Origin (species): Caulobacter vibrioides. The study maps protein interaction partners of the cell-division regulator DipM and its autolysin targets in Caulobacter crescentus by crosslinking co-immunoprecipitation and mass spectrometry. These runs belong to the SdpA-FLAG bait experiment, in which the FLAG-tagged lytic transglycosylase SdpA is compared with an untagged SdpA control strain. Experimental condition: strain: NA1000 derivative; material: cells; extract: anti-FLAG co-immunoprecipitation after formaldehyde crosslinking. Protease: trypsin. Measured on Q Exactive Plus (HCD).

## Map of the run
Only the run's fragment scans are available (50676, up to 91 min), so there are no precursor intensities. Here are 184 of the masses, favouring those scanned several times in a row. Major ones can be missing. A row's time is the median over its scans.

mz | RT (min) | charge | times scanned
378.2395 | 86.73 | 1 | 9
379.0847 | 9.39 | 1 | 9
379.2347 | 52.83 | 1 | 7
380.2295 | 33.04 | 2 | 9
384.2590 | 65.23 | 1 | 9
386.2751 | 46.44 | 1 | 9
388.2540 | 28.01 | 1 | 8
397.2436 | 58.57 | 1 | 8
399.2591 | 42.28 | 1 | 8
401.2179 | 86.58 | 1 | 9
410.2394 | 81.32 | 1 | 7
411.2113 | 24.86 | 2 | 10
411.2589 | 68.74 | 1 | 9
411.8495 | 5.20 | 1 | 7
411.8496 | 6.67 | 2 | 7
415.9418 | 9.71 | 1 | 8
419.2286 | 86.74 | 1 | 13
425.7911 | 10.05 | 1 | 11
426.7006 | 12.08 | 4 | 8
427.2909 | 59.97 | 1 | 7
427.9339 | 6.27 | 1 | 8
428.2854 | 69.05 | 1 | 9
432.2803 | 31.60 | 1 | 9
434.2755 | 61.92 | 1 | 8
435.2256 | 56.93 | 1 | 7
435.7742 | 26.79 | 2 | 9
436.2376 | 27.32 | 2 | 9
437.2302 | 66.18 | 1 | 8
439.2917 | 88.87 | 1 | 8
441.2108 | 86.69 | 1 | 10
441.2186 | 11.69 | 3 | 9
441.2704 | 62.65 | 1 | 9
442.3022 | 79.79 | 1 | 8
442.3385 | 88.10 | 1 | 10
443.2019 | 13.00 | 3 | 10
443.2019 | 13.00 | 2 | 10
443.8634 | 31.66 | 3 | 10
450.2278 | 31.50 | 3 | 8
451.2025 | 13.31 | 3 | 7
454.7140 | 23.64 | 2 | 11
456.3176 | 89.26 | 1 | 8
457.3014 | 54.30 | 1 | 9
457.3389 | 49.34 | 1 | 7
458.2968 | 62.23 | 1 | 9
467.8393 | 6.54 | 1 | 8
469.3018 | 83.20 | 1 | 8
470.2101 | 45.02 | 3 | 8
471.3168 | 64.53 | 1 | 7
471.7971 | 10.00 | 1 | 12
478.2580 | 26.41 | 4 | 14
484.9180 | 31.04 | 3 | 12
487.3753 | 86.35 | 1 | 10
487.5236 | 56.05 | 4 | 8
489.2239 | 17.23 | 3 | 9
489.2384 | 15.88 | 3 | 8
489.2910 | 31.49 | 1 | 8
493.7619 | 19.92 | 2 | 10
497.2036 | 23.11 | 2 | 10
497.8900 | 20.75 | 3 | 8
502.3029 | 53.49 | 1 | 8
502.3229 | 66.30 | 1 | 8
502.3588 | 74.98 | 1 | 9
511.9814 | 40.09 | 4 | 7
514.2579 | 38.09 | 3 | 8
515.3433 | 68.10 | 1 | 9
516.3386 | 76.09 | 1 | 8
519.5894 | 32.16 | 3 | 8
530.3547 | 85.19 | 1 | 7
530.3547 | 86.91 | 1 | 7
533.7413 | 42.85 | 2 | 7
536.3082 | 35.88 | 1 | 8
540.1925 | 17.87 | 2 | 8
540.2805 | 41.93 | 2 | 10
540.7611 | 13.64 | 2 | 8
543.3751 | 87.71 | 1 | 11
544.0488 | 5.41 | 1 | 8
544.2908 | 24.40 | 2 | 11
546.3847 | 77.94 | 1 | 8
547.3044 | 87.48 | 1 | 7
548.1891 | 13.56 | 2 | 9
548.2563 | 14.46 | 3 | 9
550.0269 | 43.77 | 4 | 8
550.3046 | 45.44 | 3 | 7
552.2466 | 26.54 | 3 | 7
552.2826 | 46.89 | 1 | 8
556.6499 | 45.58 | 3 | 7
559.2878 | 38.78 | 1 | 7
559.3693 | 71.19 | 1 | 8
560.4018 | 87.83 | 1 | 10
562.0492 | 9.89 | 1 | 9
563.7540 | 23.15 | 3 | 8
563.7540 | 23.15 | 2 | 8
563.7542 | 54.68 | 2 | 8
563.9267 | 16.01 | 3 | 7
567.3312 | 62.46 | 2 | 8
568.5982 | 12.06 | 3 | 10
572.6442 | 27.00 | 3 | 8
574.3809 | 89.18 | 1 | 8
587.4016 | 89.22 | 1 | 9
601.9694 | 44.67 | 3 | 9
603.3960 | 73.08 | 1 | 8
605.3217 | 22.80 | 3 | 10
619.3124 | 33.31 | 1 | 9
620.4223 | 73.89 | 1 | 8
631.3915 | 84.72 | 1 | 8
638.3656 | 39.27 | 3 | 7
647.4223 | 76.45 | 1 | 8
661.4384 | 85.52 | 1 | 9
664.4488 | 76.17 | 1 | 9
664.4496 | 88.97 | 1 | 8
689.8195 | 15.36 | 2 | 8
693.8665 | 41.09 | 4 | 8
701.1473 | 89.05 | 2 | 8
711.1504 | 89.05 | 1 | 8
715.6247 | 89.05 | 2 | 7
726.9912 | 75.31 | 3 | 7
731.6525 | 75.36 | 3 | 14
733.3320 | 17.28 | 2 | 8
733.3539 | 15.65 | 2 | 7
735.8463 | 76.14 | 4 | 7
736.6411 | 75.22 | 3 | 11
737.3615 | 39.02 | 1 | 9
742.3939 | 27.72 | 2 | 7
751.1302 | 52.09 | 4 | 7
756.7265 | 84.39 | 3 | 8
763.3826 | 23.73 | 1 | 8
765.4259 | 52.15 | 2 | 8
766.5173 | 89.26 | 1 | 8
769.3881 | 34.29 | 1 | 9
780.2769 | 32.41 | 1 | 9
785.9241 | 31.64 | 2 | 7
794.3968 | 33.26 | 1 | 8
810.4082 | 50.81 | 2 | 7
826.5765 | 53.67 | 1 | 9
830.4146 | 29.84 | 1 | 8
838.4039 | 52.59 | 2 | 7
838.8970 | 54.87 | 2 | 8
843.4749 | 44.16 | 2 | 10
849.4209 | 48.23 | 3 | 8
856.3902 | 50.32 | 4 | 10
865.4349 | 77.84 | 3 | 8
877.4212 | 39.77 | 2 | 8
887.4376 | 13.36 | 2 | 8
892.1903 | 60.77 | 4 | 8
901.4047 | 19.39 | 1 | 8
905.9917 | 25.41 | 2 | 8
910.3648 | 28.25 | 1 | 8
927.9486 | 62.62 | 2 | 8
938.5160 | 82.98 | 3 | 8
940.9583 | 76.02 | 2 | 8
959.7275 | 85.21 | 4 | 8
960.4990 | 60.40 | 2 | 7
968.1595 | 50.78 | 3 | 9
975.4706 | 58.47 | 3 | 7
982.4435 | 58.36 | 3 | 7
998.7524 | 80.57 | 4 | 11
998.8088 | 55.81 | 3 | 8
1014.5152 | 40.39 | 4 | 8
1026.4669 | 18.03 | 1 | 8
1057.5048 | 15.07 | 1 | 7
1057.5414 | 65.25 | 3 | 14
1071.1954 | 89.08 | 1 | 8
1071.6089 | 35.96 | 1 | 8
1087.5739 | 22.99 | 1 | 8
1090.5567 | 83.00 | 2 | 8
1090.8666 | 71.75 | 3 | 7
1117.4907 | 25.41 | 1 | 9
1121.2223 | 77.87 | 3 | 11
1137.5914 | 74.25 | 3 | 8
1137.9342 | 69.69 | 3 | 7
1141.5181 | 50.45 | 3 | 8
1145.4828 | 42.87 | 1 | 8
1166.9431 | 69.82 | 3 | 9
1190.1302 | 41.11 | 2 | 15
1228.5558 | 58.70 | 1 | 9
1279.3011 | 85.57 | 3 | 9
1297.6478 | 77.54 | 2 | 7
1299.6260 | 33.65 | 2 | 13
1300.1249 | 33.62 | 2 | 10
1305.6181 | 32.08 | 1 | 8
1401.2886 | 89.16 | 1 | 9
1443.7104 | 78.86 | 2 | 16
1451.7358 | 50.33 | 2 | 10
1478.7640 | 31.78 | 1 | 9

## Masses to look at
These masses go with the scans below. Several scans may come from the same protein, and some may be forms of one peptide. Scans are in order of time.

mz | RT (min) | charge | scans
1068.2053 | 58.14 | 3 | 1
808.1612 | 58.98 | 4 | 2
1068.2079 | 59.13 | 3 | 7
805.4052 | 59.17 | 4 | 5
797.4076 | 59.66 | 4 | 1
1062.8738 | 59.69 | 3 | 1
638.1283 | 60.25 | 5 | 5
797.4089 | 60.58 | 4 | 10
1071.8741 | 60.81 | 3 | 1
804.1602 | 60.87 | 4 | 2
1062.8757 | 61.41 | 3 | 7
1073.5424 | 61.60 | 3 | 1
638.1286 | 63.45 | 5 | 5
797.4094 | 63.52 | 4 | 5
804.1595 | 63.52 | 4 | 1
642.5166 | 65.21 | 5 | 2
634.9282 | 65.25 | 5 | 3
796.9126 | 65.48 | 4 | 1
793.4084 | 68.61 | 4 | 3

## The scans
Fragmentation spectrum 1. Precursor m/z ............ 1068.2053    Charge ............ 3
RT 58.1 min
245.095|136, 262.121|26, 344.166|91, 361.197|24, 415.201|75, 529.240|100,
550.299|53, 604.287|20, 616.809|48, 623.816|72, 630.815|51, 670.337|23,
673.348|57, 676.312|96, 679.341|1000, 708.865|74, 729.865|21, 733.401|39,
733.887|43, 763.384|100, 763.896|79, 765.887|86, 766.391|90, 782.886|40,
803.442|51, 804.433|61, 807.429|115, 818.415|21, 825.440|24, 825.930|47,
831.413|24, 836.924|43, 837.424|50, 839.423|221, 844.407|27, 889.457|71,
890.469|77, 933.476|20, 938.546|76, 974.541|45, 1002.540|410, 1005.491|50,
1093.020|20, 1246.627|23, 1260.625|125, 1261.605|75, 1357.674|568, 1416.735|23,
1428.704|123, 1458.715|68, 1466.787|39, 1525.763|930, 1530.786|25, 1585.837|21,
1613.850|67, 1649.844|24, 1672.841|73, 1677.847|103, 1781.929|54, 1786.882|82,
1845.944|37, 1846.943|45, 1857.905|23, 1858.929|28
Ions assigned: 361.197 (y(2)), 733.401 (y(6)), 804.433 (y(7)), 933.476 (y(8)), 1260.625 (y(11)), 630.815 (y(11)++), 1357.674 (y(12)), 679.341 (y(12)++), 1428.704 (y(13)), 1525.763 (y(14)), 763.384 (y(14)++), 1672.841 (y(15)), 836.924 (y(15)++), 1786.882 (y(16)), 1857.905 (y(17)), 604.287 (b(5)), 818.415 (b(7)), 889.457 (b(8)), 1002.540 (b(9)), 550.299 (b(10)++), 1246.627 (b(11)), 623.816 (b(11)++), 673.348 (b(12)++), 1416.735 (b(13)), 708.865 (b(13)++), 1530.786 (b(14)), 765.887 (b(14)++), 1677.847 (b(15)), 839.423 (b(15)++), 1845.944 (b(17)), 344.166 (y(2)-NH3), 670.337 (y(12)-H2O++), 938.546 (b(9)-CH4SO), 1613.850 (b(15)-CH4SO), 1781.929 (b(17)-CH4SO), 974.541 (a(9)), 1649.844 (a(15)), 245.095 (internal-PM[Oxidation]), 262.121 (internal-NF), 415.201 (internal-PM[Oxidation]VA), 529.240 (internal-PM[Oxidation]VAN), 676.312 (internal-PM[Oxidation]VANF), 766.391 (b(14)++ isotope), 837.424 (y(15)++ isotope), 1846.943 (b(17) isotope)
Best hit: RKGM[Oxidation]DTLALPM[Oxidation]VANFPAPPTEEASTAIWR (very strong)
Protein: Soluble lytic murein transglycosylase SdpA (sdpA, A0A0H3C7P1)

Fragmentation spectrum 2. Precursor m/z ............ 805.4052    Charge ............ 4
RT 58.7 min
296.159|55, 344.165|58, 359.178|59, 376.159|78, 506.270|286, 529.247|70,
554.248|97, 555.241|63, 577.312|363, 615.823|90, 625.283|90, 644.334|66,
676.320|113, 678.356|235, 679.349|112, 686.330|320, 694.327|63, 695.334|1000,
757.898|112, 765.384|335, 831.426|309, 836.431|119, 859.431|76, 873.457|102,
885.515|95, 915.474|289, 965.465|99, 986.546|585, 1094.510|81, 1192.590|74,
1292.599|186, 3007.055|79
Ions assigned: 506.270 (y(3)), 577.312 (y(4)), 678.356 (y(5)), 765.384 (y(6)), 836.431 (y(7)), 965.465 (y(8)), 1094.510 (y(9)), 1292.599 (y(11)), 695.334 (y(12)++), 873.457 (b(8)), 986.546 (b(9)), 615.823 (b(11)++), 757.898 (b(14)++), 831.426 (b(15)++), 915.474 (b(17)++), 376.159 (y(2)-NH3), 686.330 (y(12)-H2O++), 296.159 (internal-PPT), 344.165 (internal-PM[Oxidation]V), 529.247 (internal-PM[Oxidation]VAN), 554.248 (internal-PPTEE), 625.283 (internal-PPTEEA)
Best hit: RKGMDTLALPM[Oxidation]VANFPAPPTEEASTAIW[Dioxidation]R (moderate); RKGMDTLALP[Oxidation]MVANFPAPPTEEASTAIW[Dioxidation]R (very weak)
Protein: Soluble lytic murein transglycosylase SdpA (sdpA, A0A0H3C7P1)

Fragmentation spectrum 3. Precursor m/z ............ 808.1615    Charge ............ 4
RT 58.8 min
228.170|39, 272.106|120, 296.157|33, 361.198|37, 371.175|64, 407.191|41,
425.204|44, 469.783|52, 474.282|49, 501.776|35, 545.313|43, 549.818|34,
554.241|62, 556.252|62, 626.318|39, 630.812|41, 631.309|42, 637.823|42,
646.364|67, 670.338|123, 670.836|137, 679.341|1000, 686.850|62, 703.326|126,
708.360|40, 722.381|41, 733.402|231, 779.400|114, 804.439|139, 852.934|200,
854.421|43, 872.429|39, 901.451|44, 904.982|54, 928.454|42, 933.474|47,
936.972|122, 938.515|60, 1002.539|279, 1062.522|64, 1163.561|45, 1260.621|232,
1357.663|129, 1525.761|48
Against scan 1, the neutral mass is about 27.02 Da heavier. Recurring here: scan 1's y(6), y(7), y(8), y(11), y(11)++, y(12), y(12)++ and y(14). Moved by the same mass, divided by the ion's charge: scan 1's b(5) to 631.309, b(12)++ to 686.850, b(13)++ to 722.381, b(14)++ to 779.400, b(15)++ to 852.934.
Ions assigned: 361.198 (y(2)), 474.282 (y(3)), 545.313 (y(4)), 646.364 (y(5)), 733.402 (y(6)), 804.439 (y(7)), 933.474 (y(8)), 1062.522 (y(9)), 1163.561 (y(10)), 1260.621 (y(11)), 630.812 (y(11)++), 1357.663 (y(12)), 679.341 (y(12)++), 1525.761 (y(14)), 631.309 (b(5)), 686.850 (b(12)++), 722.381 (b(13)++), 779.400 (b(14)++), 852.934 (b(15)++), 901.451 (b(16)++), 936.972 (b(17)++), 670.338 (y(12)-H2O++), 670.836 (y(12)-NH3++), 928.454 (b(17)-NH3++), 425.204 (internal-PPTE), 554.241 (internal-PPTEE)
Best hit: [Carbamyl]-RKGMDTLALPM[Oxidation]VANFPAPPTEEASTAIWR (weak); [Carbamyl]-RKGM[Oxidation]DTLALPMVANFPAPPTEEASTAIWR (very weak)
Protein: Soluble lytic murein transglycosylase SdpA (sdpA, A0A0H3C7P1), if the peptide is right

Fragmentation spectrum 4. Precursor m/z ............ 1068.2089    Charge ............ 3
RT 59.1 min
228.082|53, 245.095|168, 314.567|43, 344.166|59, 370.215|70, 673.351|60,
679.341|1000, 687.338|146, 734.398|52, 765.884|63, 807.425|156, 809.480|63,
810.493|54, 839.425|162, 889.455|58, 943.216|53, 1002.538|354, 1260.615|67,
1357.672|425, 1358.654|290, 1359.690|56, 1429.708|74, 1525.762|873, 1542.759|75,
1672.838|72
Same precursor as scan 1. Recurring here: that scan's b(12)++, b(14)++, b(15)++, y(11), y(12), y(12)++, y(14) and y(15).
Ions assigned: 1260.615 (y(11)), 1357.672 (y(12)), 679.341 (y(12)++), 1525.762 (y(14)), 1672.838 (y(15)), 889.455 (b(8)), 1002.538 (b(9)), 673.351 (b(12)++), 765.884 (b(14)++), 839.425 (b(15)++), 245.095 (internal-PM[Oxidation]), 344.166 (internal-PM[Oxidation]V)
Best hit: RKGM[Oxidation]DTLALPM[Oxidation]VANFPAPPTEEASTAIWR (strong)
Protein: Soluble lytic murein transglycosylase SdpA (sdpA, A0A0H3C7P1)

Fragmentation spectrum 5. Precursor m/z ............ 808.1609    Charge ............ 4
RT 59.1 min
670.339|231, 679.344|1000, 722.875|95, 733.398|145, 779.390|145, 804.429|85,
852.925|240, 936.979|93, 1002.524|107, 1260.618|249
Ions assigned: none made
Best hit: none found

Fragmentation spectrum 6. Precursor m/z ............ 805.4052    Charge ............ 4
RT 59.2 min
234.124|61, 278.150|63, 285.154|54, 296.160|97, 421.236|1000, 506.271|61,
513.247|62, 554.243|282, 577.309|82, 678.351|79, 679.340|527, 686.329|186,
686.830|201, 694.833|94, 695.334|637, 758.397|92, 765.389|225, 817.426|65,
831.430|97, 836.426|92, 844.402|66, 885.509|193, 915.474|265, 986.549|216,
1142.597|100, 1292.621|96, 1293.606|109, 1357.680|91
Ions assigned: 506.271 (y(3)), 577.309 (y(4)), 678.351 (y(5)), 765.389 (y(6)), 836.426 (y(7)), 1292.621 (y(11)), 695.334 (y(12)++), 986.549 (b(9)), 831.430 (b(15)++), 915.474 (b(17)++), 686.329 (y(12)-H2O++), 686.830 (y(12)-NH3++), 844.402 (y(15)-NH3++), 278.150 (internal-PPT-H2O), 285.154 (internal-VAN), 296.160 (internal-PPT), 554.243 (internal-PPTEE)
Best hit: RKGMDTLALPM[Oxidation]VANFPAPPTEEASTAIW[Dioxidation]R (very weak)
Protein: Soluble lytic murein transglycosylase SdpA (sdpA, A0A0H3C7P1), if the peptide is right

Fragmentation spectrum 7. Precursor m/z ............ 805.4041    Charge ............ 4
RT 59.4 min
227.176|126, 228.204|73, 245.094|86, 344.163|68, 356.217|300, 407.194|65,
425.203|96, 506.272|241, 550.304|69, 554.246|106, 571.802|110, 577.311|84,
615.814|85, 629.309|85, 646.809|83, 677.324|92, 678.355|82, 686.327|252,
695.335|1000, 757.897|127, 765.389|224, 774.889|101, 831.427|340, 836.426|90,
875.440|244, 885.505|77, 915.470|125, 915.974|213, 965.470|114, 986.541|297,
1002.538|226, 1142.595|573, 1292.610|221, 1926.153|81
Ions assigned: 506.272 (y(3)), 577.311 (y(4)), 678.355 (y(5)), 765.389 (y(6)), 836.426 (y(7)), 965.470 (y(8)), 1292.610 (y(11)), 646.809 (y(11)++), 695.335 (y(12)++), 1002.538 (b(9)), 550.304 (b(10)++), 615.814 (b(11)++), 757.897 (b(14)++), 831.427 (b(15)++), 915.470 (b(17)++), 686.327 (y(12)-H2O++), 344.163 (b(6)-H2O++), 425.203 (internal-PPTE), 554.246 (internal-PPTEE), 915.974 (b(17)++ isotope)
Best hit: RKGM[Oxidation]DTLALPMVANFPAPPTEEASTAIW[Dioxidation]R (very weak); RKGMDTLALPM[Oxidation]VANFPAPPTEEASTAIW[Dioxidation]R (very weak)
Protein: Soluble lytic murein transglycosylase SdpA (sdpA, A0A0H3C7P1), if the peptide is right

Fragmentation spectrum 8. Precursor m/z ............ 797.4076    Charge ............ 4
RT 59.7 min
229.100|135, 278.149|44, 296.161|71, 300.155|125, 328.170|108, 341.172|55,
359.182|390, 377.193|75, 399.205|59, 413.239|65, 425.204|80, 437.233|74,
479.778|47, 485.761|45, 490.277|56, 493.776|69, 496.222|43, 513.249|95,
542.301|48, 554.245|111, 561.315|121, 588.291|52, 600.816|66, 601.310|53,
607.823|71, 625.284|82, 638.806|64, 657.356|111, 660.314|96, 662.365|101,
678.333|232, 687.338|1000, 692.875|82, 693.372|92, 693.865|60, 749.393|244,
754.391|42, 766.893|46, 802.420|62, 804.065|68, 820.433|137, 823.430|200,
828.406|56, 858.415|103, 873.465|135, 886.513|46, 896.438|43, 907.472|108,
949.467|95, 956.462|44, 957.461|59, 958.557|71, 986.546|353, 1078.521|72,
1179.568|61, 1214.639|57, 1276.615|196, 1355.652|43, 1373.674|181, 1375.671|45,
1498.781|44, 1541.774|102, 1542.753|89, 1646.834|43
Against scan 1, the neutral mass is about 15.99 Da lighter. Shifted by that mass, divided by the ion's charge: scan 1's b(5) to 588.291, b(7) to 802.420, b(8) to 873.465, b(9) to 986.546, b(10)++ to 542.301.
Ions assigned: 377.193 (y(2)), 490.277 (y(3)), 561.315 (y(4)), 662.365 (y(5)), 749.393 (y(6)), 820.433 (y(7)), 949.467 (y(8)), 1078.521 (y(9)), 1179.568 (y(10)), 1276.615 (y(11)), 638.806 (y(11)++), 1373.674 (y(12)), 687.338 (y(12)++), 1541.774 (y(14)), 588.291 (b(5)), 802.420 (b(7)), 873.465 (b(8)), 437.233 (b(8)++), 986.546 (b(9)), 493.776 (b(9)++), 542.301 (b(10)++), 1214.639 (b(11)), 607.823 (b(11)++), 657.356 (b(12)++), 692.875 (b(13)++), 1498.781 (b(14)), 823.430 (b(15)++), 907.472 (b(17)++), 359.182 (y(2)-H2O), 1355.652 (y(12)-H2O), 678.333 (y(12)-H2O++), 229.100 (internal-PM), 278.149 (internal-PPT-H2O), 296.161 (internal-PPT), 328.170 (internal-PMV), 399.205 (internal-PMVA), 425.204 (internal-PPTE), 513.249 (internal-PMVAN), 554.245 (internal-PPTEE), 625.284 (internal-PPTEEA), 660.314 (internal-PMVANF), 693.372 (b(13)++ isotope)
Best hit: RKGMDTLALPMVANFPAPPTEEASTAIW[Oxidation]R (moderate)
Protein: Soluble lytic murein transglycosylase SdpA (sdpA, A0A0H3C7P1), if the peptide is right

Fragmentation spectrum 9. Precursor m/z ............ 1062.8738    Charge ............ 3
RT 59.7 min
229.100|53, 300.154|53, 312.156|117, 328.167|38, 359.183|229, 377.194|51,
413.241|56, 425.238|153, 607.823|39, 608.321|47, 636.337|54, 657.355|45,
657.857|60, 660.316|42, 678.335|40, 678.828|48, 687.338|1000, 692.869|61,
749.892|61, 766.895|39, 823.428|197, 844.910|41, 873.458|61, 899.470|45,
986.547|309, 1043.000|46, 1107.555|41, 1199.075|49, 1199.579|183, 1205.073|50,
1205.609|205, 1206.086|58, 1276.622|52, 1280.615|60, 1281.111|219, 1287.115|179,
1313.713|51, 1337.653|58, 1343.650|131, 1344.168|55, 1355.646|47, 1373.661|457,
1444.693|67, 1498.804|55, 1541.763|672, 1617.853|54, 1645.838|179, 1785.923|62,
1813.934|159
Ions assigned: 377.194 (y(2)), 1276.622 (y(11)), 1373.661 (y(12)), 687.338 (y(12)++), 1444.693 (y(13)), 1541.763 (y(14)), 844.910 (y(15)++), 873.458 (b(8)), 986.547 (b(9)), 607.823 (b(11)++), 1313.713 (b(12)), 657.355 (b(12)++), 692.869 (b(13)++), 1498.804 (b(14)), 749.892 (b(14)++), 1645.838 (b(15)), 823.428 (b(15)++), 1813.934 (b(17)), 359.183 (y(2)-H2O), 1355.646 (y(12)-H2O), 678.335 (y(12)-H2O++), 678.828 (y(12)-NH3++), 1617.853 (a(15)), 229.100 (internal-PM), 328.167 (internal-PMV), 660.316 (internal-PMVANF), 608.321 (b(11)++ isotope), 657.857 (b(12)++ isotope)
Best hit: RKGMDTLALPMVANFPAPPTEEASTAIW[Oxidation]R (very weak)
Protein: Soluble lytic murein transglycosylase SdpA (sdpA, A0A0H3C7P1), if the peptide is right

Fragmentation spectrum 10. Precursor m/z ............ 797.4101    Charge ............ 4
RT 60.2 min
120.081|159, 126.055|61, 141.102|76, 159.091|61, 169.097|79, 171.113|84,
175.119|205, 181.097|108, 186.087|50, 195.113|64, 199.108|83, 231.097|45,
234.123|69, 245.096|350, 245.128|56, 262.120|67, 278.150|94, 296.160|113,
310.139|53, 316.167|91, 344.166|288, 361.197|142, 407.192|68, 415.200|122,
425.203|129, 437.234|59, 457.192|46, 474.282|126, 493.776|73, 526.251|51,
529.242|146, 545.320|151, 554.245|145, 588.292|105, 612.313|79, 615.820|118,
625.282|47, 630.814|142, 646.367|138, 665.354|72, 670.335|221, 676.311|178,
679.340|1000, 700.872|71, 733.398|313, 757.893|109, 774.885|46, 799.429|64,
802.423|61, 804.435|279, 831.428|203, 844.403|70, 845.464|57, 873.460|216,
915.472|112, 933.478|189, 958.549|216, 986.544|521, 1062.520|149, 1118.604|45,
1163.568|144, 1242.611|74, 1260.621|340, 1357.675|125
Against scan 1, the neutral mass is about 15.98 Da lighter. Shared peaks include that scan's y(2), y(6), y(7), y(8), y(11), y(11)++, y(12) and y(12)++. Moved by the same mass, divided by the ion's charge: that scan's b(5) to 588.292, b(7) to 802.423, b(8) to 873.460, b(9) to 986.544, b(11)++ to 615.820.
Ions assigned: 175.119 (y(1)), 361.197 (y(2)), 474.282 (y(3)), 545.320 (y(4)), 646.367 (y(5)), 733.398 (y(6)), 804.435 (y(7)), 933.478 (y(8)), 1062.520 (y(9)), 1163.568 (y(10)), 1260.621 (y(11)), 630.814 (y(11)++), 1357.675 (y(12)), 679.340 (y(12)++), 588.292 (b(5)), 802.423 (b(7)), 873.460 (b(8)), 437.234 (b(8)++), 986.544 (b(9)), 493.776 (b(9)++), 615.820 (b(11)++), 665.354 (b(12)++), 700.872 (b(13)++), 757.893 (b(14)++), 831.428 (b(15)++), 915.472 (b(17)++), 1242.611 (y(11)-H2O), 670.335 (y(12)-H2O++), 845.464 (a(8)), 958.549 (a(9)), 141.102 (internal-PA-CO), 169.097 (internal-PA), 171.113 (internal-VA), 181.097 (internal-PT-H2O), 186.087 (internal-AN), 195.113 (internal-PP), 199.108 (internal-PT), 231.097 (internal-TE), 234.123 (internal-NF-CO), 245.096 (internal-PM[Oxidation]), 245.128 (internal-FP), 262.120 (internal-NF), 278.150 (internal-PPT-H2O), 296.160 (internal-PPT), 316.167 (internal-FPA), 344.166 (internal-PM[Oxidation]V), 415.200 (internal-PM[Oxidation]VA), 425.203 (internal-PPTE), 457.192 (internal-PTEE), 529.242 (internal-PM[Oxidation]VAN), 554.245 (internal-PPTEE), 625.282 (internal-PPTEEA), 676.311 (internal-PM[Oxidation]VANF), 120.081 (imm(F)), 159.091 (imm(W))
Best hit: RKGMDTLALPM[Oxidation]VANFPAPPTEEASTAIWR (very strong)
Protein: Soluble lytic murein transglycosylase SdpA (sdpA, A0A0H3C7P1)

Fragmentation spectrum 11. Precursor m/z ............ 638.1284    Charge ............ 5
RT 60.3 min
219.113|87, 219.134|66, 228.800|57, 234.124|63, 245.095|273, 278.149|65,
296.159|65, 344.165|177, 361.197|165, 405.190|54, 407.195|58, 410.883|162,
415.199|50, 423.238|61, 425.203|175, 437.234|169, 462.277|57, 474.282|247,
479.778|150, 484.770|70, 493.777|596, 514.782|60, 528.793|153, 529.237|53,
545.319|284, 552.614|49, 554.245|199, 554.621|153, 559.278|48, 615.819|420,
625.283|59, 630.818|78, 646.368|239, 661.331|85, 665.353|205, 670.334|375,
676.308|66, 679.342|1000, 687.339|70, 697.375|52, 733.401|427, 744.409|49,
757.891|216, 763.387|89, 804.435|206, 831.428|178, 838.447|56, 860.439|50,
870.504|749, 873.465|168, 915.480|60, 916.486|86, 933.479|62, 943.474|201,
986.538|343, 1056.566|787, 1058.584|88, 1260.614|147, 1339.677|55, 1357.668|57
Same neutral mass as scan 10, at another charge and at about the same time. Shared peaks include scan 10's y(5), y(6), y(7), y(8), y(11), y(11)++, y(12) and y(12)++.
Ions assigned: 361.197 (y(2)), 474.282 (y(3)), 545.319 (y(4)), 646.368 (y(5)), 733.401 (y(6)), 804.435 (y(7)), 933.479 (y(8)), 1260.614 (y(11)), 630.818 (y(11)++), 1357.668 (y(12)), 679.342 (y(12)++), 763.387 (y(14)++), 873.465 (b(8)), 437.234 (b(8)++), 986.538 (b(9)), 493.777 (b(9)++), 615.819 (b(11)++), 410.883 (b(11)+++), 665.353 (b(12)++), 757.891 (b(14)++), 831.428 (b(15)++), 554.621 (b(15)+++), 915.480 (b(17)++), 1339.677 (y(12)-H2O), 670.334 (y(12)-H2O++), 484.770 (b(9)-H2O++), 245.095 (internal-PM[Oxidation]), 278.149 (internal-PPT-H2O), 296.159 (internal-PPT), 344.165 (internal-PM[Oxidation]V), 415.199 (internal-PM[Oxidation]VA), 425.203 (internal-PPTE), 554.245 (internal-PPTEE), 625.283 (internal-PPTEEA), 676.308 (internal-PM[Oxidation]VANF)
Best hit: RKGMDTLALPM[Oxidation]VANFPAPPTEEASTAIWR (very strong)
Protein: Soluble lytic murein transglycosylase SdpA (sdpA, A0A0H3C7P1)

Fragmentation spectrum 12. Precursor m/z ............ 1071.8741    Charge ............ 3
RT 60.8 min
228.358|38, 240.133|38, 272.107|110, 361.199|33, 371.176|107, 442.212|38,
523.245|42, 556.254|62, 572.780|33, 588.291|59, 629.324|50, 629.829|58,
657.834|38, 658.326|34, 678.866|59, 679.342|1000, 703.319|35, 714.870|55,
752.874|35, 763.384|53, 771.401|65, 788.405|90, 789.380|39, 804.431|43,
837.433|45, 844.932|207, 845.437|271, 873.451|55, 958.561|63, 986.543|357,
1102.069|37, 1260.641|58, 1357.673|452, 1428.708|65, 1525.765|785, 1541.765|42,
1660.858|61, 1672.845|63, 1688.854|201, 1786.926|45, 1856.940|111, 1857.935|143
Ions assigned: none made
Best hit: unknown

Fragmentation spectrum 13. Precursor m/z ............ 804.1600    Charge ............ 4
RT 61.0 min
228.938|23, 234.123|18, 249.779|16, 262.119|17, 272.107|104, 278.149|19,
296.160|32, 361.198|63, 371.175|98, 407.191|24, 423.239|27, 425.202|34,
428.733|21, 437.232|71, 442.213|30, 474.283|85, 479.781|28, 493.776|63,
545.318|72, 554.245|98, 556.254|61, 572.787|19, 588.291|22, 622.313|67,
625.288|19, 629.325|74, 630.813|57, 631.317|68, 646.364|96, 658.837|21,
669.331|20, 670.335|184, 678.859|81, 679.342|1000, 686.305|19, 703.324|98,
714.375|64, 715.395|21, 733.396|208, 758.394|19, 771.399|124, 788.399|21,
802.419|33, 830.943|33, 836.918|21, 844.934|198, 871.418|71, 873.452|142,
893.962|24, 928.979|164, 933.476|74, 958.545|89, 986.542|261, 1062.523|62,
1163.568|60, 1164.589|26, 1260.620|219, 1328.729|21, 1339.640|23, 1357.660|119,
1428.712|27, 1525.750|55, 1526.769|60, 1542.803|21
Ions assigned: none made
Best hit: not identified

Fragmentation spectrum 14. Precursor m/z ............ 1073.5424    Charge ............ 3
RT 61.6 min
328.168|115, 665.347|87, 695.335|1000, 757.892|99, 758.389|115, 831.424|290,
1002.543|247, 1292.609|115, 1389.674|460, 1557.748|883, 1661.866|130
Ions assigned: 1292.609 (y(11)), 1389.674 (y(12)), 695.335 (y(12)++), 1557.748 (y(14)), 1002.543 (b(9)), 665.347 (b(12)++), 757.892 (b(14)++), 1661.866 (b(15)), 831.424 (b(15)++), 328.168 (internal-PMV), 758.389 (b(14)++ isotope)
Best hit: RKGM[Oxidation]DTLALPMVANFPAPPTEEASTAIW[Dioxidation]R (very weak)
Protein: Soluble lytic murein transglycosylase SdpA (sdpA, A0A0H3C7P1), if the peptide is right

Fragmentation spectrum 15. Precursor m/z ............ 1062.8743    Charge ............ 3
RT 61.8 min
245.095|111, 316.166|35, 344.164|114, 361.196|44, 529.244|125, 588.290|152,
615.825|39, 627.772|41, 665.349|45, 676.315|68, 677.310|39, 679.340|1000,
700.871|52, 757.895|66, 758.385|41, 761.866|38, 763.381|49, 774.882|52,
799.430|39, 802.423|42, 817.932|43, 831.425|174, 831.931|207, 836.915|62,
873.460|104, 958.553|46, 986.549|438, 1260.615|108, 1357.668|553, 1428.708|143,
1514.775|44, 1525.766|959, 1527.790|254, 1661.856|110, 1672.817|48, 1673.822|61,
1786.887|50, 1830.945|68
The same neutral mass as scan 11, in a different charge state, but 2 min later. Recurring here: scan 11's b(12)++, b(14)++, b(15)++, y(2), y(11), y(12), y(12)++ and y(14)++.
Ions assigned: 361.196 (y(2)), 1260.615 (y(11)), 1357.668 (y(12)), 679.340 (y(12)++), 1428.708 (y(13)), 1525.766 (y(14)), 763.381 (y(14)++), 1672.817 (y(15)), 836.915 (y(15)++), 1786.887 (y(16)), 588.290 (b(5)), 802.423 (b(7)), 873.460 (b(8)), 986.549 (b(9)), 615.825 (b(11)++), 665.349 (b(12)++), 700.871 (b(13)++), 1514.775 (b(14)), 757.895 (b(14)++), 1661.856 (b(15)), 831.425 (b(15)++), 958.553 (a(9)), 245.095 (internal-PM[Oxidation]), 316.166 (internal-FPA), 344.164 (internal-PM[Oxidation]V), 529.244 (internal-PM[Oxidation]VAN), 676.315 (internal-PM[Oxidation]VANF), 831.931 (b(15)++ isotope), 1673.822 (y(15) isotope)
Best hit: RKGMDTLALPM[Oxidation]VANFPAPPTEEASTAIWR (strong)
Protein: Soluble lytic murein transglycosylase SdpA (sdpA, A0A0H3C7P1)

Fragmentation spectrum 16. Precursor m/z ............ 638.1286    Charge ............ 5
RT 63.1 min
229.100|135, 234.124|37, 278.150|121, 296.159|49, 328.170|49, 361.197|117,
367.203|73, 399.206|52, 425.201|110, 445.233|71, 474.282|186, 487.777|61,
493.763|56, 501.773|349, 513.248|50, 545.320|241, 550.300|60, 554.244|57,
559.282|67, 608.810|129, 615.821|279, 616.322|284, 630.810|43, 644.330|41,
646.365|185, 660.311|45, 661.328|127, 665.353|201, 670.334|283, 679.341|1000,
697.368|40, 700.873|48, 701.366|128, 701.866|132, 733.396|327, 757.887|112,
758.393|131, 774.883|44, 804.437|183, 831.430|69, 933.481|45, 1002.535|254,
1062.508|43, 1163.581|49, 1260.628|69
Same precursor as scan 11, but 3 min later. A modification may sit on another residue here, which would move the fragments between the two sites. Recurring here: scan 11's y(4), y(5), y(6), y(7), y(8), y(11), y(11)++ and y(12)++.
Ions assigned: 361.197 (y(2)), 474.282 (y(3)), 545.320 (y(4)), 646.365 (y(5)), 733.396 (y(6)), 367.203 (y(6)++), 804.437 (y(7)), 933.481 (y(8)), 1062.508 (y(9)), 1163.581 (y(10)), 1260.628 (y(11)), 630.810 (y(11)++), 679.341 (y(12)++), 445.233 (b(8)++), 1002.535 (b(9)), 501.773 (b(9)++), 550.300 (b(10)++), 615.821 (b(11)++), 665.353 (b(12)++), 700.873 (b(13)++), 757.887 (b(14)++), 831.430 (b(15)++), 670.334 (y(12)-H2O++), 229.100 (internal-PM), 278.150 (internal-PPT-H2O), 296.159 (internal-PPT), 328.170 (internal-PMV), 399.206 (internal-PMVA), 425.201 (internal-PPTE), 513.248 (internal-PMVAN), 554.244 (internal-PPTEE), 616.322 (b(11)++ isotope), 758.393 (b(14)++ isotope)
Best hit: RKGM[Oxidation]DTLALPMVANFPAPPTEEASTAIWR (very strong)
Protein: Soluble lytic murein transglycosylase SdpA (sdpA, A0A0H3C7P1)

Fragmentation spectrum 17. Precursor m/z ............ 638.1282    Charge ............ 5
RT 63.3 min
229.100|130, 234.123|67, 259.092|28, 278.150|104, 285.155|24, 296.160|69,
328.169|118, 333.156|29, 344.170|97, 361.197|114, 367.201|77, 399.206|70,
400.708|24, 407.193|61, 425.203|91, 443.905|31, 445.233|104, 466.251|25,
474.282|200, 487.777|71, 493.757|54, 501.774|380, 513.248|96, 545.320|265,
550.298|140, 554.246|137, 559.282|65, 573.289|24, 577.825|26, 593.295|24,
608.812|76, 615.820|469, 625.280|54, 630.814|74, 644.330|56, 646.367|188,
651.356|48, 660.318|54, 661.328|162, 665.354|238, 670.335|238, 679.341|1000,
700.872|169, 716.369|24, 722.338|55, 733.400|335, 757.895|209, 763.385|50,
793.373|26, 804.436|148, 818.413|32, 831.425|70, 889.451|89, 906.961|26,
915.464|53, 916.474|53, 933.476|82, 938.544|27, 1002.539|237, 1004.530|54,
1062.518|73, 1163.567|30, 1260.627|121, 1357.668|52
The same precursor as scan 11, but 3 min later. A modification may sit on another residue here, which would move the fragments between the two sites. The peaks in common include scan 11's y(6), y(7), y(8), y(11), y(11)++, y(12), y(12)++ and y(14)++.
Ions assigned: 361.197 (y(2)), 474.282 (y(3)), 545.320 (y(4)), 646.367 (y(5)), 733.400 (y(6)), 367.201 (y(6)++), 804.436 (y(7)), 933.476 (y(8)), 1062.518 (y(9)), 1163.567 (y(10)), 1260.627 (y(11)), 630.814 (y(11)++), 1357.668 (y(12)), 679.341 (y(12)++), 763.385 (y(14)++), 818.413 (b(7)), 889.451 (b(8)), 445.233 (b(8)++), 1002.539 (b(9)), 501.774 (b(9)++), 550.298 (b(10)++), 615.820 (b(11)++), 665.354 (b(12)++), 443.905 (b(12)+++), 700.872 (b(13)++), 757.895 (b(14)++), 831.425 (b(15)++), 915.464 (b(17)++), 344.170 (y(2)-NH3), 716.369 (y(6)-NH3), 670.335 (y(12)-H2O++), 400.708 (b(7)-H2O++), 938.544 (b(9)-CH4SO), 906.961 (b(17)-NH3++), 229.100 (internal-PM), 259.092 (internal-EE), 278.150 (internal-PPT-H2O), 285.155 (internal-VAN), 296.160 (internal-PPT), 328.169 (internal-PMV), 333.156 (internal-KGM[Oxidation]), 399.206 (internal-PMVA), 425.203 (internal-PPTE), 513.248 (internal-PMVAN), 554.246 (internal-PPTEE), 593.295 (internal-PAPPTE), 625.280 (internal-PPTEEA), 660.318 (internal-PMVANF)
Best hit: RKGM[Oxidation]DTLALPMVANFPAPPTEEASTAIWR (very strong)
Protein: Soluble lytic murein transglycosylase SdpA (sdpA, A0A0H3C7P1)

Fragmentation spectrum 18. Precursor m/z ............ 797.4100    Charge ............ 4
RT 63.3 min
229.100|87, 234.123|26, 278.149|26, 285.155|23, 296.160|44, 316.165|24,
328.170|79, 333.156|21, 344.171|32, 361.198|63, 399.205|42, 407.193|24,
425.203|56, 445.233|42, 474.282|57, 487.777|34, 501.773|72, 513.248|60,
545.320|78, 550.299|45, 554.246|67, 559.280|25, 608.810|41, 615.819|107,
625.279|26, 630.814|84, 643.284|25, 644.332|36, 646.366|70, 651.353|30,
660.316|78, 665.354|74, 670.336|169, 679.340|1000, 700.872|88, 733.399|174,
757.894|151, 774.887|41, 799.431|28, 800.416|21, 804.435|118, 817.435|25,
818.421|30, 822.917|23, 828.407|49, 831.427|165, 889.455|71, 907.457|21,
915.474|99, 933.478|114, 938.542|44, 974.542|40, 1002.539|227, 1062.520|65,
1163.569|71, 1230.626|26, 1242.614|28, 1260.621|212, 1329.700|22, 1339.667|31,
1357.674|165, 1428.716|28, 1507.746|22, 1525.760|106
Same precursor as scan 10, but 3 min later. A modification may sit on another residue here, which would move the fragments between the two sites. Shared peaks include scan 10's y(7), y(8), y(9), y(10), y(11), y(11)++, y(12) and y(12)++.
Ions assigned: 361.198 (y(2)), 474.282 (y(3)), 545.320 (y(4)), 646.366 (y(5)), 733.399 (y(6)), 804.435 (y(7)), 933.478 (y(8)), 1062.520 (y(9)), 1163.569 (y(10)), 1260.621 (y(11)), 630.814 (y(11)++), 1357.674 (y(12)), 679.340 (y(12)++), 1428.716 (y(13)), 1525.760 (y(14)), 818.421 (b(7)), 889.455 (b(8)), 445.233 (b(8)++), 1002.539 (b(9)), 501.773 (b(9)++), 550.299 (b(10)++), 1230.626 (b(11)), 615.819 (b(11)++), 1329.700 (b(12)), 665.354 (b(12)++), 700.872 (b(13)++), 757.894 (b(14)++), 831.427 (b(15)++), 915.474 (b(17)++), 344.171 (y(2)-NH3), 1242.614 (y(11)-H2O), 1339.667 (y(12)-H2O), 670.336 (y(12)-H2O++), 1507.746 (y(14)-H2O), 828.407 (y(15)-NH3++), 938.542 (b(9)-CH4SO), 822.917 (b(15)-NH3++), 974.542 (a(9)), 229.100 (internal-PM), 278.149 (internal-PPT-H2O), 285.155 (internal-VAN), 296.160 (internal-PPT), 316.165 (internal-FPA), 328.170 (internal-PMV), 333.156 (internal-KGM[Oxidation]), 399.205 (internal-PMVA), 425.203 (internal-PPTE), 513.248 (internal-PMVAN), 554.246 (internal-PPTEE), 625.279 (internal-PPTEEA), 660.316 (internal-PMVANF)
Best hit: RKGM[Oxidation]DTLALPMVANFPAPPTEEASTAIWR (very strong)
Protein: Soluble lytic murein transglycosylase SdpA (sdpA, A0A0H3C7P1)

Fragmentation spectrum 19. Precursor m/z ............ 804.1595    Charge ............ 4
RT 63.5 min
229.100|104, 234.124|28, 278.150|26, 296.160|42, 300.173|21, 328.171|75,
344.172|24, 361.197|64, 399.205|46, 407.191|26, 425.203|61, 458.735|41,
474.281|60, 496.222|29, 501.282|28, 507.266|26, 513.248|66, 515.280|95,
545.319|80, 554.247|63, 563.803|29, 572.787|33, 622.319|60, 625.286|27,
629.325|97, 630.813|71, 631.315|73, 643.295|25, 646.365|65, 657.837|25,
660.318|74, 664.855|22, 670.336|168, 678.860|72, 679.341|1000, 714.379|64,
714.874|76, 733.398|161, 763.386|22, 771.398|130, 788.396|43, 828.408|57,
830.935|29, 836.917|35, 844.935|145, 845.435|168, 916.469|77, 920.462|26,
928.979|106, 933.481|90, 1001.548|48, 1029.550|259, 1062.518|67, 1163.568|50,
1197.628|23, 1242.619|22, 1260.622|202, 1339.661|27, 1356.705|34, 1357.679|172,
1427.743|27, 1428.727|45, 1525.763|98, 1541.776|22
Compared with scan 4, the neutral mass is about 11.00 Da heavier. Shared peaks include that scan's y(11), y(12), y(12)++ and y(14). Moved by the same mass, divided by the ion's charge: scan 4's b(12)++ to 678.860, b(14)++ to 771.398, b(15)++ to 844.935.
Ions assigned: 361.197 (y(2)), 474.281 (y(3)), 545.319 (y(4)), 646.365 (y(5)), 733.398 (y(6)), 933.481 (y(8)), 1062.518 (y(9)), 1163.568 (y(10)), 1260.622 (y(11)), 630.813 (y(11)++), 1357.679 (y(12)), 679.341 (y(12)++), 1428.727 (y(13)), 1525.763 (y(14)), 763.386 (y(14)++), 836.917 (y(15)++), 845.435 (b(7)), 916.469 (b(8)), 458.735 (b(8)++), 1029.550 (b(9)), 515.280 (b(9)++), 563.803 (b(10)++), 629.325 (b(11)++), 1356.705 (b(12)), 678.860 (b(12)++), 1427.743 (b(13)), 714.379 (b(13)++), 1541.776 (b(14)), 771.398 (b(14)++), 844.935 (b(15)++), 928.979 (b(17)++), 344.172 (y(2)-NH3), 1242.619 (y(11)-H2O), 828.408 (b(7)-NH3), 920.462 (b(17)-NH3++), 1001.548 (a(9)), 229.100 (internal-PM), 278.150 (internal-PPT-H2O), 296.160 (internal-PPT), 300.173 (internal-IW), 328.171 (internal-PMV), 399.205 (internal-PMVA), 425.203 (internal-PPTE), 513.248 (internal-PMVAN), 554.247 (internal-PPTEE), 625.286 (internal-PPTEEA), 660.318 (internal-PMVANF), 631.315 (y(11)++ isotope)
Best hit: [Carbamyl]-RKGMDTLALPMVANFPAPPTEEASTAIWR (weak)
Protein: Soluble lytic murein transglycosylase SdpA (sdpA, A0A0H3C7P1), if the peptide is right

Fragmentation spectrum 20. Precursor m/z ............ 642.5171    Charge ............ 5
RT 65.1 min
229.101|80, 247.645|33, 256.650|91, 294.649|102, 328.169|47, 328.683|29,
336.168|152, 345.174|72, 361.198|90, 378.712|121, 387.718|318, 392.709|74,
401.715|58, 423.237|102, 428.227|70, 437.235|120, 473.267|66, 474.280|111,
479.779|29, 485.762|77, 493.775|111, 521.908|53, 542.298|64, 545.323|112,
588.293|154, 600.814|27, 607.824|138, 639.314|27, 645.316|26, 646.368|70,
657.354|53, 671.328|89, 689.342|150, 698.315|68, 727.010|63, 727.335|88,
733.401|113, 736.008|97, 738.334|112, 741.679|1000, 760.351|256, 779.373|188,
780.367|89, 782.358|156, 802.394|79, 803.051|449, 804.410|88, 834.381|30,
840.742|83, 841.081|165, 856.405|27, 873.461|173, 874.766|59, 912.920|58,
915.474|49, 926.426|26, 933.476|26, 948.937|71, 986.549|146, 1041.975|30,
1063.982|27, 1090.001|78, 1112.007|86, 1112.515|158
Against scan 1, this peptide measures about 5.96 Da heavier. Recurring here: that scan's y(2), y(6) and y(8).
Ions assigned: 361.198 (y(2)), 474.280 (y(3)), 545.323 (y(4)), 646.368 (y(5)), 733.401 (y(6)), 933.476 (y(8)), 698.315 (y(12)++), 782.358 (y(14)++), 912.920 (y(16)++), 1112.007 (y(20)++), 473.267 (b(4)), 588.293 (b(5)), 294.649 (b(5)++), 689.342 (b(6)), 345.174 (b(6)++), 401.715 (b(7)++), 873.461 (b(8)), 437.235 (b(8)++), 986.549 (b(9)), 493.775 (b(9)++), 542.298 (b(10)++), 607.824 (b(11)++), 657.354 (b(12)++), 802.394 (b(22)+++), 915.474 (y(8)-H2O), 671.328 (b(6)-H2O), 336.168 (b(6)-H2O++), 392.709 (b(7)-H2O++), 428.227 (b(8)-H2O++), 328.169 (internal-PMV), 1112.515 (y(20)++ isotope)
Best hit: RKGMDTLALPMVANFPAPPTEEASTAIWR + a calcium ion in place of two protons (+37.947 Da) (site open) (strong)
Protein: Soluble lytic murein transglycosylase SdpA (sdpA, A0A0H3C7P1)

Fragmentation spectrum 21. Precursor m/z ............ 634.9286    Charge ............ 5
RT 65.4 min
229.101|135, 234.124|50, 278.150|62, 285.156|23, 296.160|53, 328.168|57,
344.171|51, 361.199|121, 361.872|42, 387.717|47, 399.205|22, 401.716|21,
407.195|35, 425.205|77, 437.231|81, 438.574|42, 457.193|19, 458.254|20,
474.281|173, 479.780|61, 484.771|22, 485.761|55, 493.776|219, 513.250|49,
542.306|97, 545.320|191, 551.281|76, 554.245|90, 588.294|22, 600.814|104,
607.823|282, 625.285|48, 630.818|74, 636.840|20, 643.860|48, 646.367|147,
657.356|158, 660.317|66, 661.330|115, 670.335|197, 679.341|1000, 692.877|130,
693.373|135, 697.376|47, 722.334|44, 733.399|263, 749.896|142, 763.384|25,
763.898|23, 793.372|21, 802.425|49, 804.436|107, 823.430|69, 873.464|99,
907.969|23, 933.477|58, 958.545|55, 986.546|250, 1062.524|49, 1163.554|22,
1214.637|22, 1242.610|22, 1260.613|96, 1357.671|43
Relative to scan 15, the neutral mass is about 15.99 Da lighter. Shared peaks include that scan's b(7), b(8), b(9), y(2), y(11), y(12), y(12)++ and y(14)++. Moved by the same mass, divided by the ion's charge: that scan's b(11)++ to 607.823, b(12)++ to 657.356, b(13)++ to 692.877, b(14)++ to 749.896, b(15)++ to 823.430.
Ions assigned: 361.199 (y(2)), 474.281 (y(3)), 545.320 (y(4)), 646.367 (y(5)), 733.399 (y(6)), 804.436 (y(7)), 933.477 (y(8)), 1062.524 (y(9)), 1260.613 (y(11)), 630.818 (y(11)++), 1357.671 (y(12)), 679.341 (y(12)++), 763.384 (y(14)++), 588.294 (b(5)), 802.425 (b(7)), 401.716 (b(7)++), 873.464 (b(8)), 437.231 (b(8)++), 986.546 (b(9)), 493.776 (b(9)++), 542.306 (b(10)++), 361.872 (b(10)+++), 1214.637 (b(11)), 607.823 (b(11)++), 657.356 (b(12)++), 438.574 (b(12)+++), 692.877 (b(13)++), 749.896 (b(14)++), 823.430 (b(15)++), 344.171 (y(2)-NH3), 1242.610 (y(11)-H2O), 670.335 (y(12)-H2O++), 484.771 (b(9)-H2O++), 958.545 (a(9)), 229.101 (internal-PM), 278.150 (internal-PPT-H2O), 285.156 (internal-VAN), 296.160 (internal-PPT), 328.168 (internal-PMV), 399.205 (internal-PMVA), 425.205 (internal-PPTE), 457.193 (internal-PTEE), 513.250 (internal-PMVAN), 554.245 (internal-PPTEE), 625.285 (internal-PPTEEA), 660.317 (internal-PMVANF), 693.373 (b(13)++ isotope)
Best hit: RKGMDTLALPMVANFPAPPTEEASTAIWR (very strong)
Protein: Soluble lytic murein transglycosylase SdpA (sdpA, A0A0H3C7P1)

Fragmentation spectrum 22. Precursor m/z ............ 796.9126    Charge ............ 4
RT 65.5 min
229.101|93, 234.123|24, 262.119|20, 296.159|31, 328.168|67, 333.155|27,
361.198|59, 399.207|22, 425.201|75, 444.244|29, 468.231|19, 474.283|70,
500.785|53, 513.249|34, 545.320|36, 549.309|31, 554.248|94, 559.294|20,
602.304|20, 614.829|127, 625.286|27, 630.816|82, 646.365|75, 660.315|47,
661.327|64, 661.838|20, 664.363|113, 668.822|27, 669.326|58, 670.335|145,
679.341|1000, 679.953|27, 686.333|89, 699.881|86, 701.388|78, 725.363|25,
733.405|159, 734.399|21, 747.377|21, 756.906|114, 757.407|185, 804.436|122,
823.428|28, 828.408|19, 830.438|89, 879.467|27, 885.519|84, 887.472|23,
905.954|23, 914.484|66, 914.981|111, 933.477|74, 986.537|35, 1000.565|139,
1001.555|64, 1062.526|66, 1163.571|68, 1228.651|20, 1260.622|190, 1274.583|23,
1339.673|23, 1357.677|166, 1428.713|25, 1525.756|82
Ions assigned: 361.198 (y(2)), 474.283 (y(3)), 545.320 (y(4)), 646.365 (y(5)), 733.405 (y(6)), 804.436 (y(7)), 933.477 (y(8)), 1062.526 (y(9)), 1163.571 (y(10)), 1260.622 (y(11)), 630.816 (y(11)++), 1357.677 (y(12)), 679.341 (y(12)++), 1428.713 (y(13)), 1525.756 (y(14)), 602.304 (b(5)), 887.472 (b(8)), 444.244 (b(8)++), 1000.565 (b(9)), 500.785 (b(9)++), 549.309 (b(10)++), 1228.651 (b(11)), 614.829 (b(11)++), 664.363 (b(12)++), 699.881 (b(13)++), 756.906 (b(14)++), 830.438 (b(15)++), 914.484 (b(17)++), 1339.673 (y(12)-H2O), 670.335 (y(12)-H2O++), 828.408 (y(15)-NH3++), 686.333 (b(6)-NH3), 229.101 (internal-PM), 234.123 (internal-NF-CO), 262.119 (internal-NF), 296.159 (internal-PPT), 328.168 (internal-PMV), 333.155 (internal-ANF), 399.207 (internal-PMVA), 425.201 (internal-PPTE), 513.249 (internal-PMVAN), 554.248 (internal-PPTEE), 625.286 (internal-PPTEEA), 660.315 (internal-PMVANF), 757.407 (b(14)++ isotope), 914.981 (b(17)++ isotope)
Best hit: RK[Methyl]GMDTLALPMVANFPAPPTEEASTAIWR (weak); RKGMD[Methyl]TLALPMVANFPAPPTEEASTAIWR (very weak); R[Methyl]KGMDTLALPMVANFPAPPTEEASTAIWR (very weak)
Protein: Soluble lytic murein transglycosylase SdpA (sdpA, A0A0H3C7P1)

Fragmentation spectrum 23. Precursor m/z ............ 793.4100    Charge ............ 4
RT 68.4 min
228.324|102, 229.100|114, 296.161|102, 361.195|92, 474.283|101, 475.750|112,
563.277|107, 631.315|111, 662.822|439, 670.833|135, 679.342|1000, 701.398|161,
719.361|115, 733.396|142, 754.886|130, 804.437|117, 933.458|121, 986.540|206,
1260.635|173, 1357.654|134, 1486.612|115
Same neutral mass as scan 21, in a different charge state, but 3 min later. The peaks in common include that scan's b(9), y(2), y(3), y(6), y(7), y(11), y(12) and y(12)++.
Ions assigned: 361.195 (y(2)), 474.283 (y(3)), 733.396 (y(6)), 804.437 (y(7)), 1260.635 (y(11)), 1357.654 (y(12)), 679.342 (y(12)++), 986.540 (b(9)), 670.833 (y(12)-NH3++), 754.886 (y(14)-NH3++), 229.100 (internal-PM), 296.161 (internal-PPT)
Best hit: RKGMDTLALPMVANFPAPPTEEASTAIWR (strong)
Protein: Soluble lytic murein transglycosylase SdpA (sdpA, A0A0H3C7P1)

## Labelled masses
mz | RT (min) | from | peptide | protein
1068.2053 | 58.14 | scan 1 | RKGM[Oxidation]DTLALPM[Oxidation]VANFPAPPTEEASTAIWR | sdpA
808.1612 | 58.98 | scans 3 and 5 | [Carbamyl]-RKGMDTLALPM[Oxidation]VANFPAPPTEEASTAIWR (uncertain) | sdpA, if the peptide is right
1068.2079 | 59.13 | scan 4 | RKGM[Oxidation]DTLALPM[Oxidation]VANFPAPPTEEASTAIWR | sdpA
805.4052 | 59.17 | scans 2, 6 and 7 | RKGMDTLALPM[Oxidation]VANFPAPPTEEASTAIW[Dioxidation]R (site uncertain) | sdpA
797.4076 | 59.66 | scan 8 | RKGMDTLALPMVANFPAPPTEEASTAIW[Oxidation]R (uncertain) | sdpA, if the peptide is right
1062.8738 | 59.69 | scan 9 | RKGMDTLALPMVANFPAPPTEEASTAIW[Oxidation]R (only a guess) | sdpA, if the peptide is right
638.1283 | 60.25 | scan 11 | RKGMDTLALPM[Oxidation]VANFPAPPTEEASTAIWR | sdpA
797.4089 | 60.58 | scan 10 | RKGMDTLALPM[Oxidation]VANFPAPPTEEASTAIWR | sdpA
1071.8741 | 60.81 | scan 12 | no label | -
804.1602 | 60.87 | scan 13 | no label | -
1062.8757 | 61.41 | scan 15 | RKGMDTLALPM[Oxidation]VANFPAPPTEEASTAIWR | sdpA
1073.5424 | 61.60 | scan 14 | RKGM[Oxidation]DTLALPMVANFPAPPTEEASTAIW[Dioxidation]R (only a guess) | sdpA, if the peptide is right
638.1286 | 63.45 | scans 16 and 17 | RKGM[Oxidation]DTLALPMVANFPAPPTEEASTAIWR | sdpA
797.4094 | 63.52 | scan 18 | RKGM[Oxidation]DTLALPMVANFPAPPTEEASTAIWR | sdpA
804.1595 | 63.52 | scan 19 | [Carbamyl]-RKGMDTLALPMVANFPAPPTEEASTAIWR (uncertain) | sdpA, if the peptide is right
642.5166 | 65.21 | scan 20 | RKGMDTLALPMVANFPAPPTEEASTAIWR with a calcium ion in place of two protons (+37.947 Da) (unlocalised) | sdpA
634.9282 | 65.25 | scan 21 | RKGMDTLALPMVANFPAPPTEEASTAIWR | sdpA
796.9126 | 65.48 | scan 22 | RK[Methyl]GMDTLALPMVANFPAPPTEEASTAIWR (site uncertain) | sdpA
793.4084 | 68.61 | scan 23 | RKGMDTLALPMVANFPAPPTEEASTAIWR | sdpA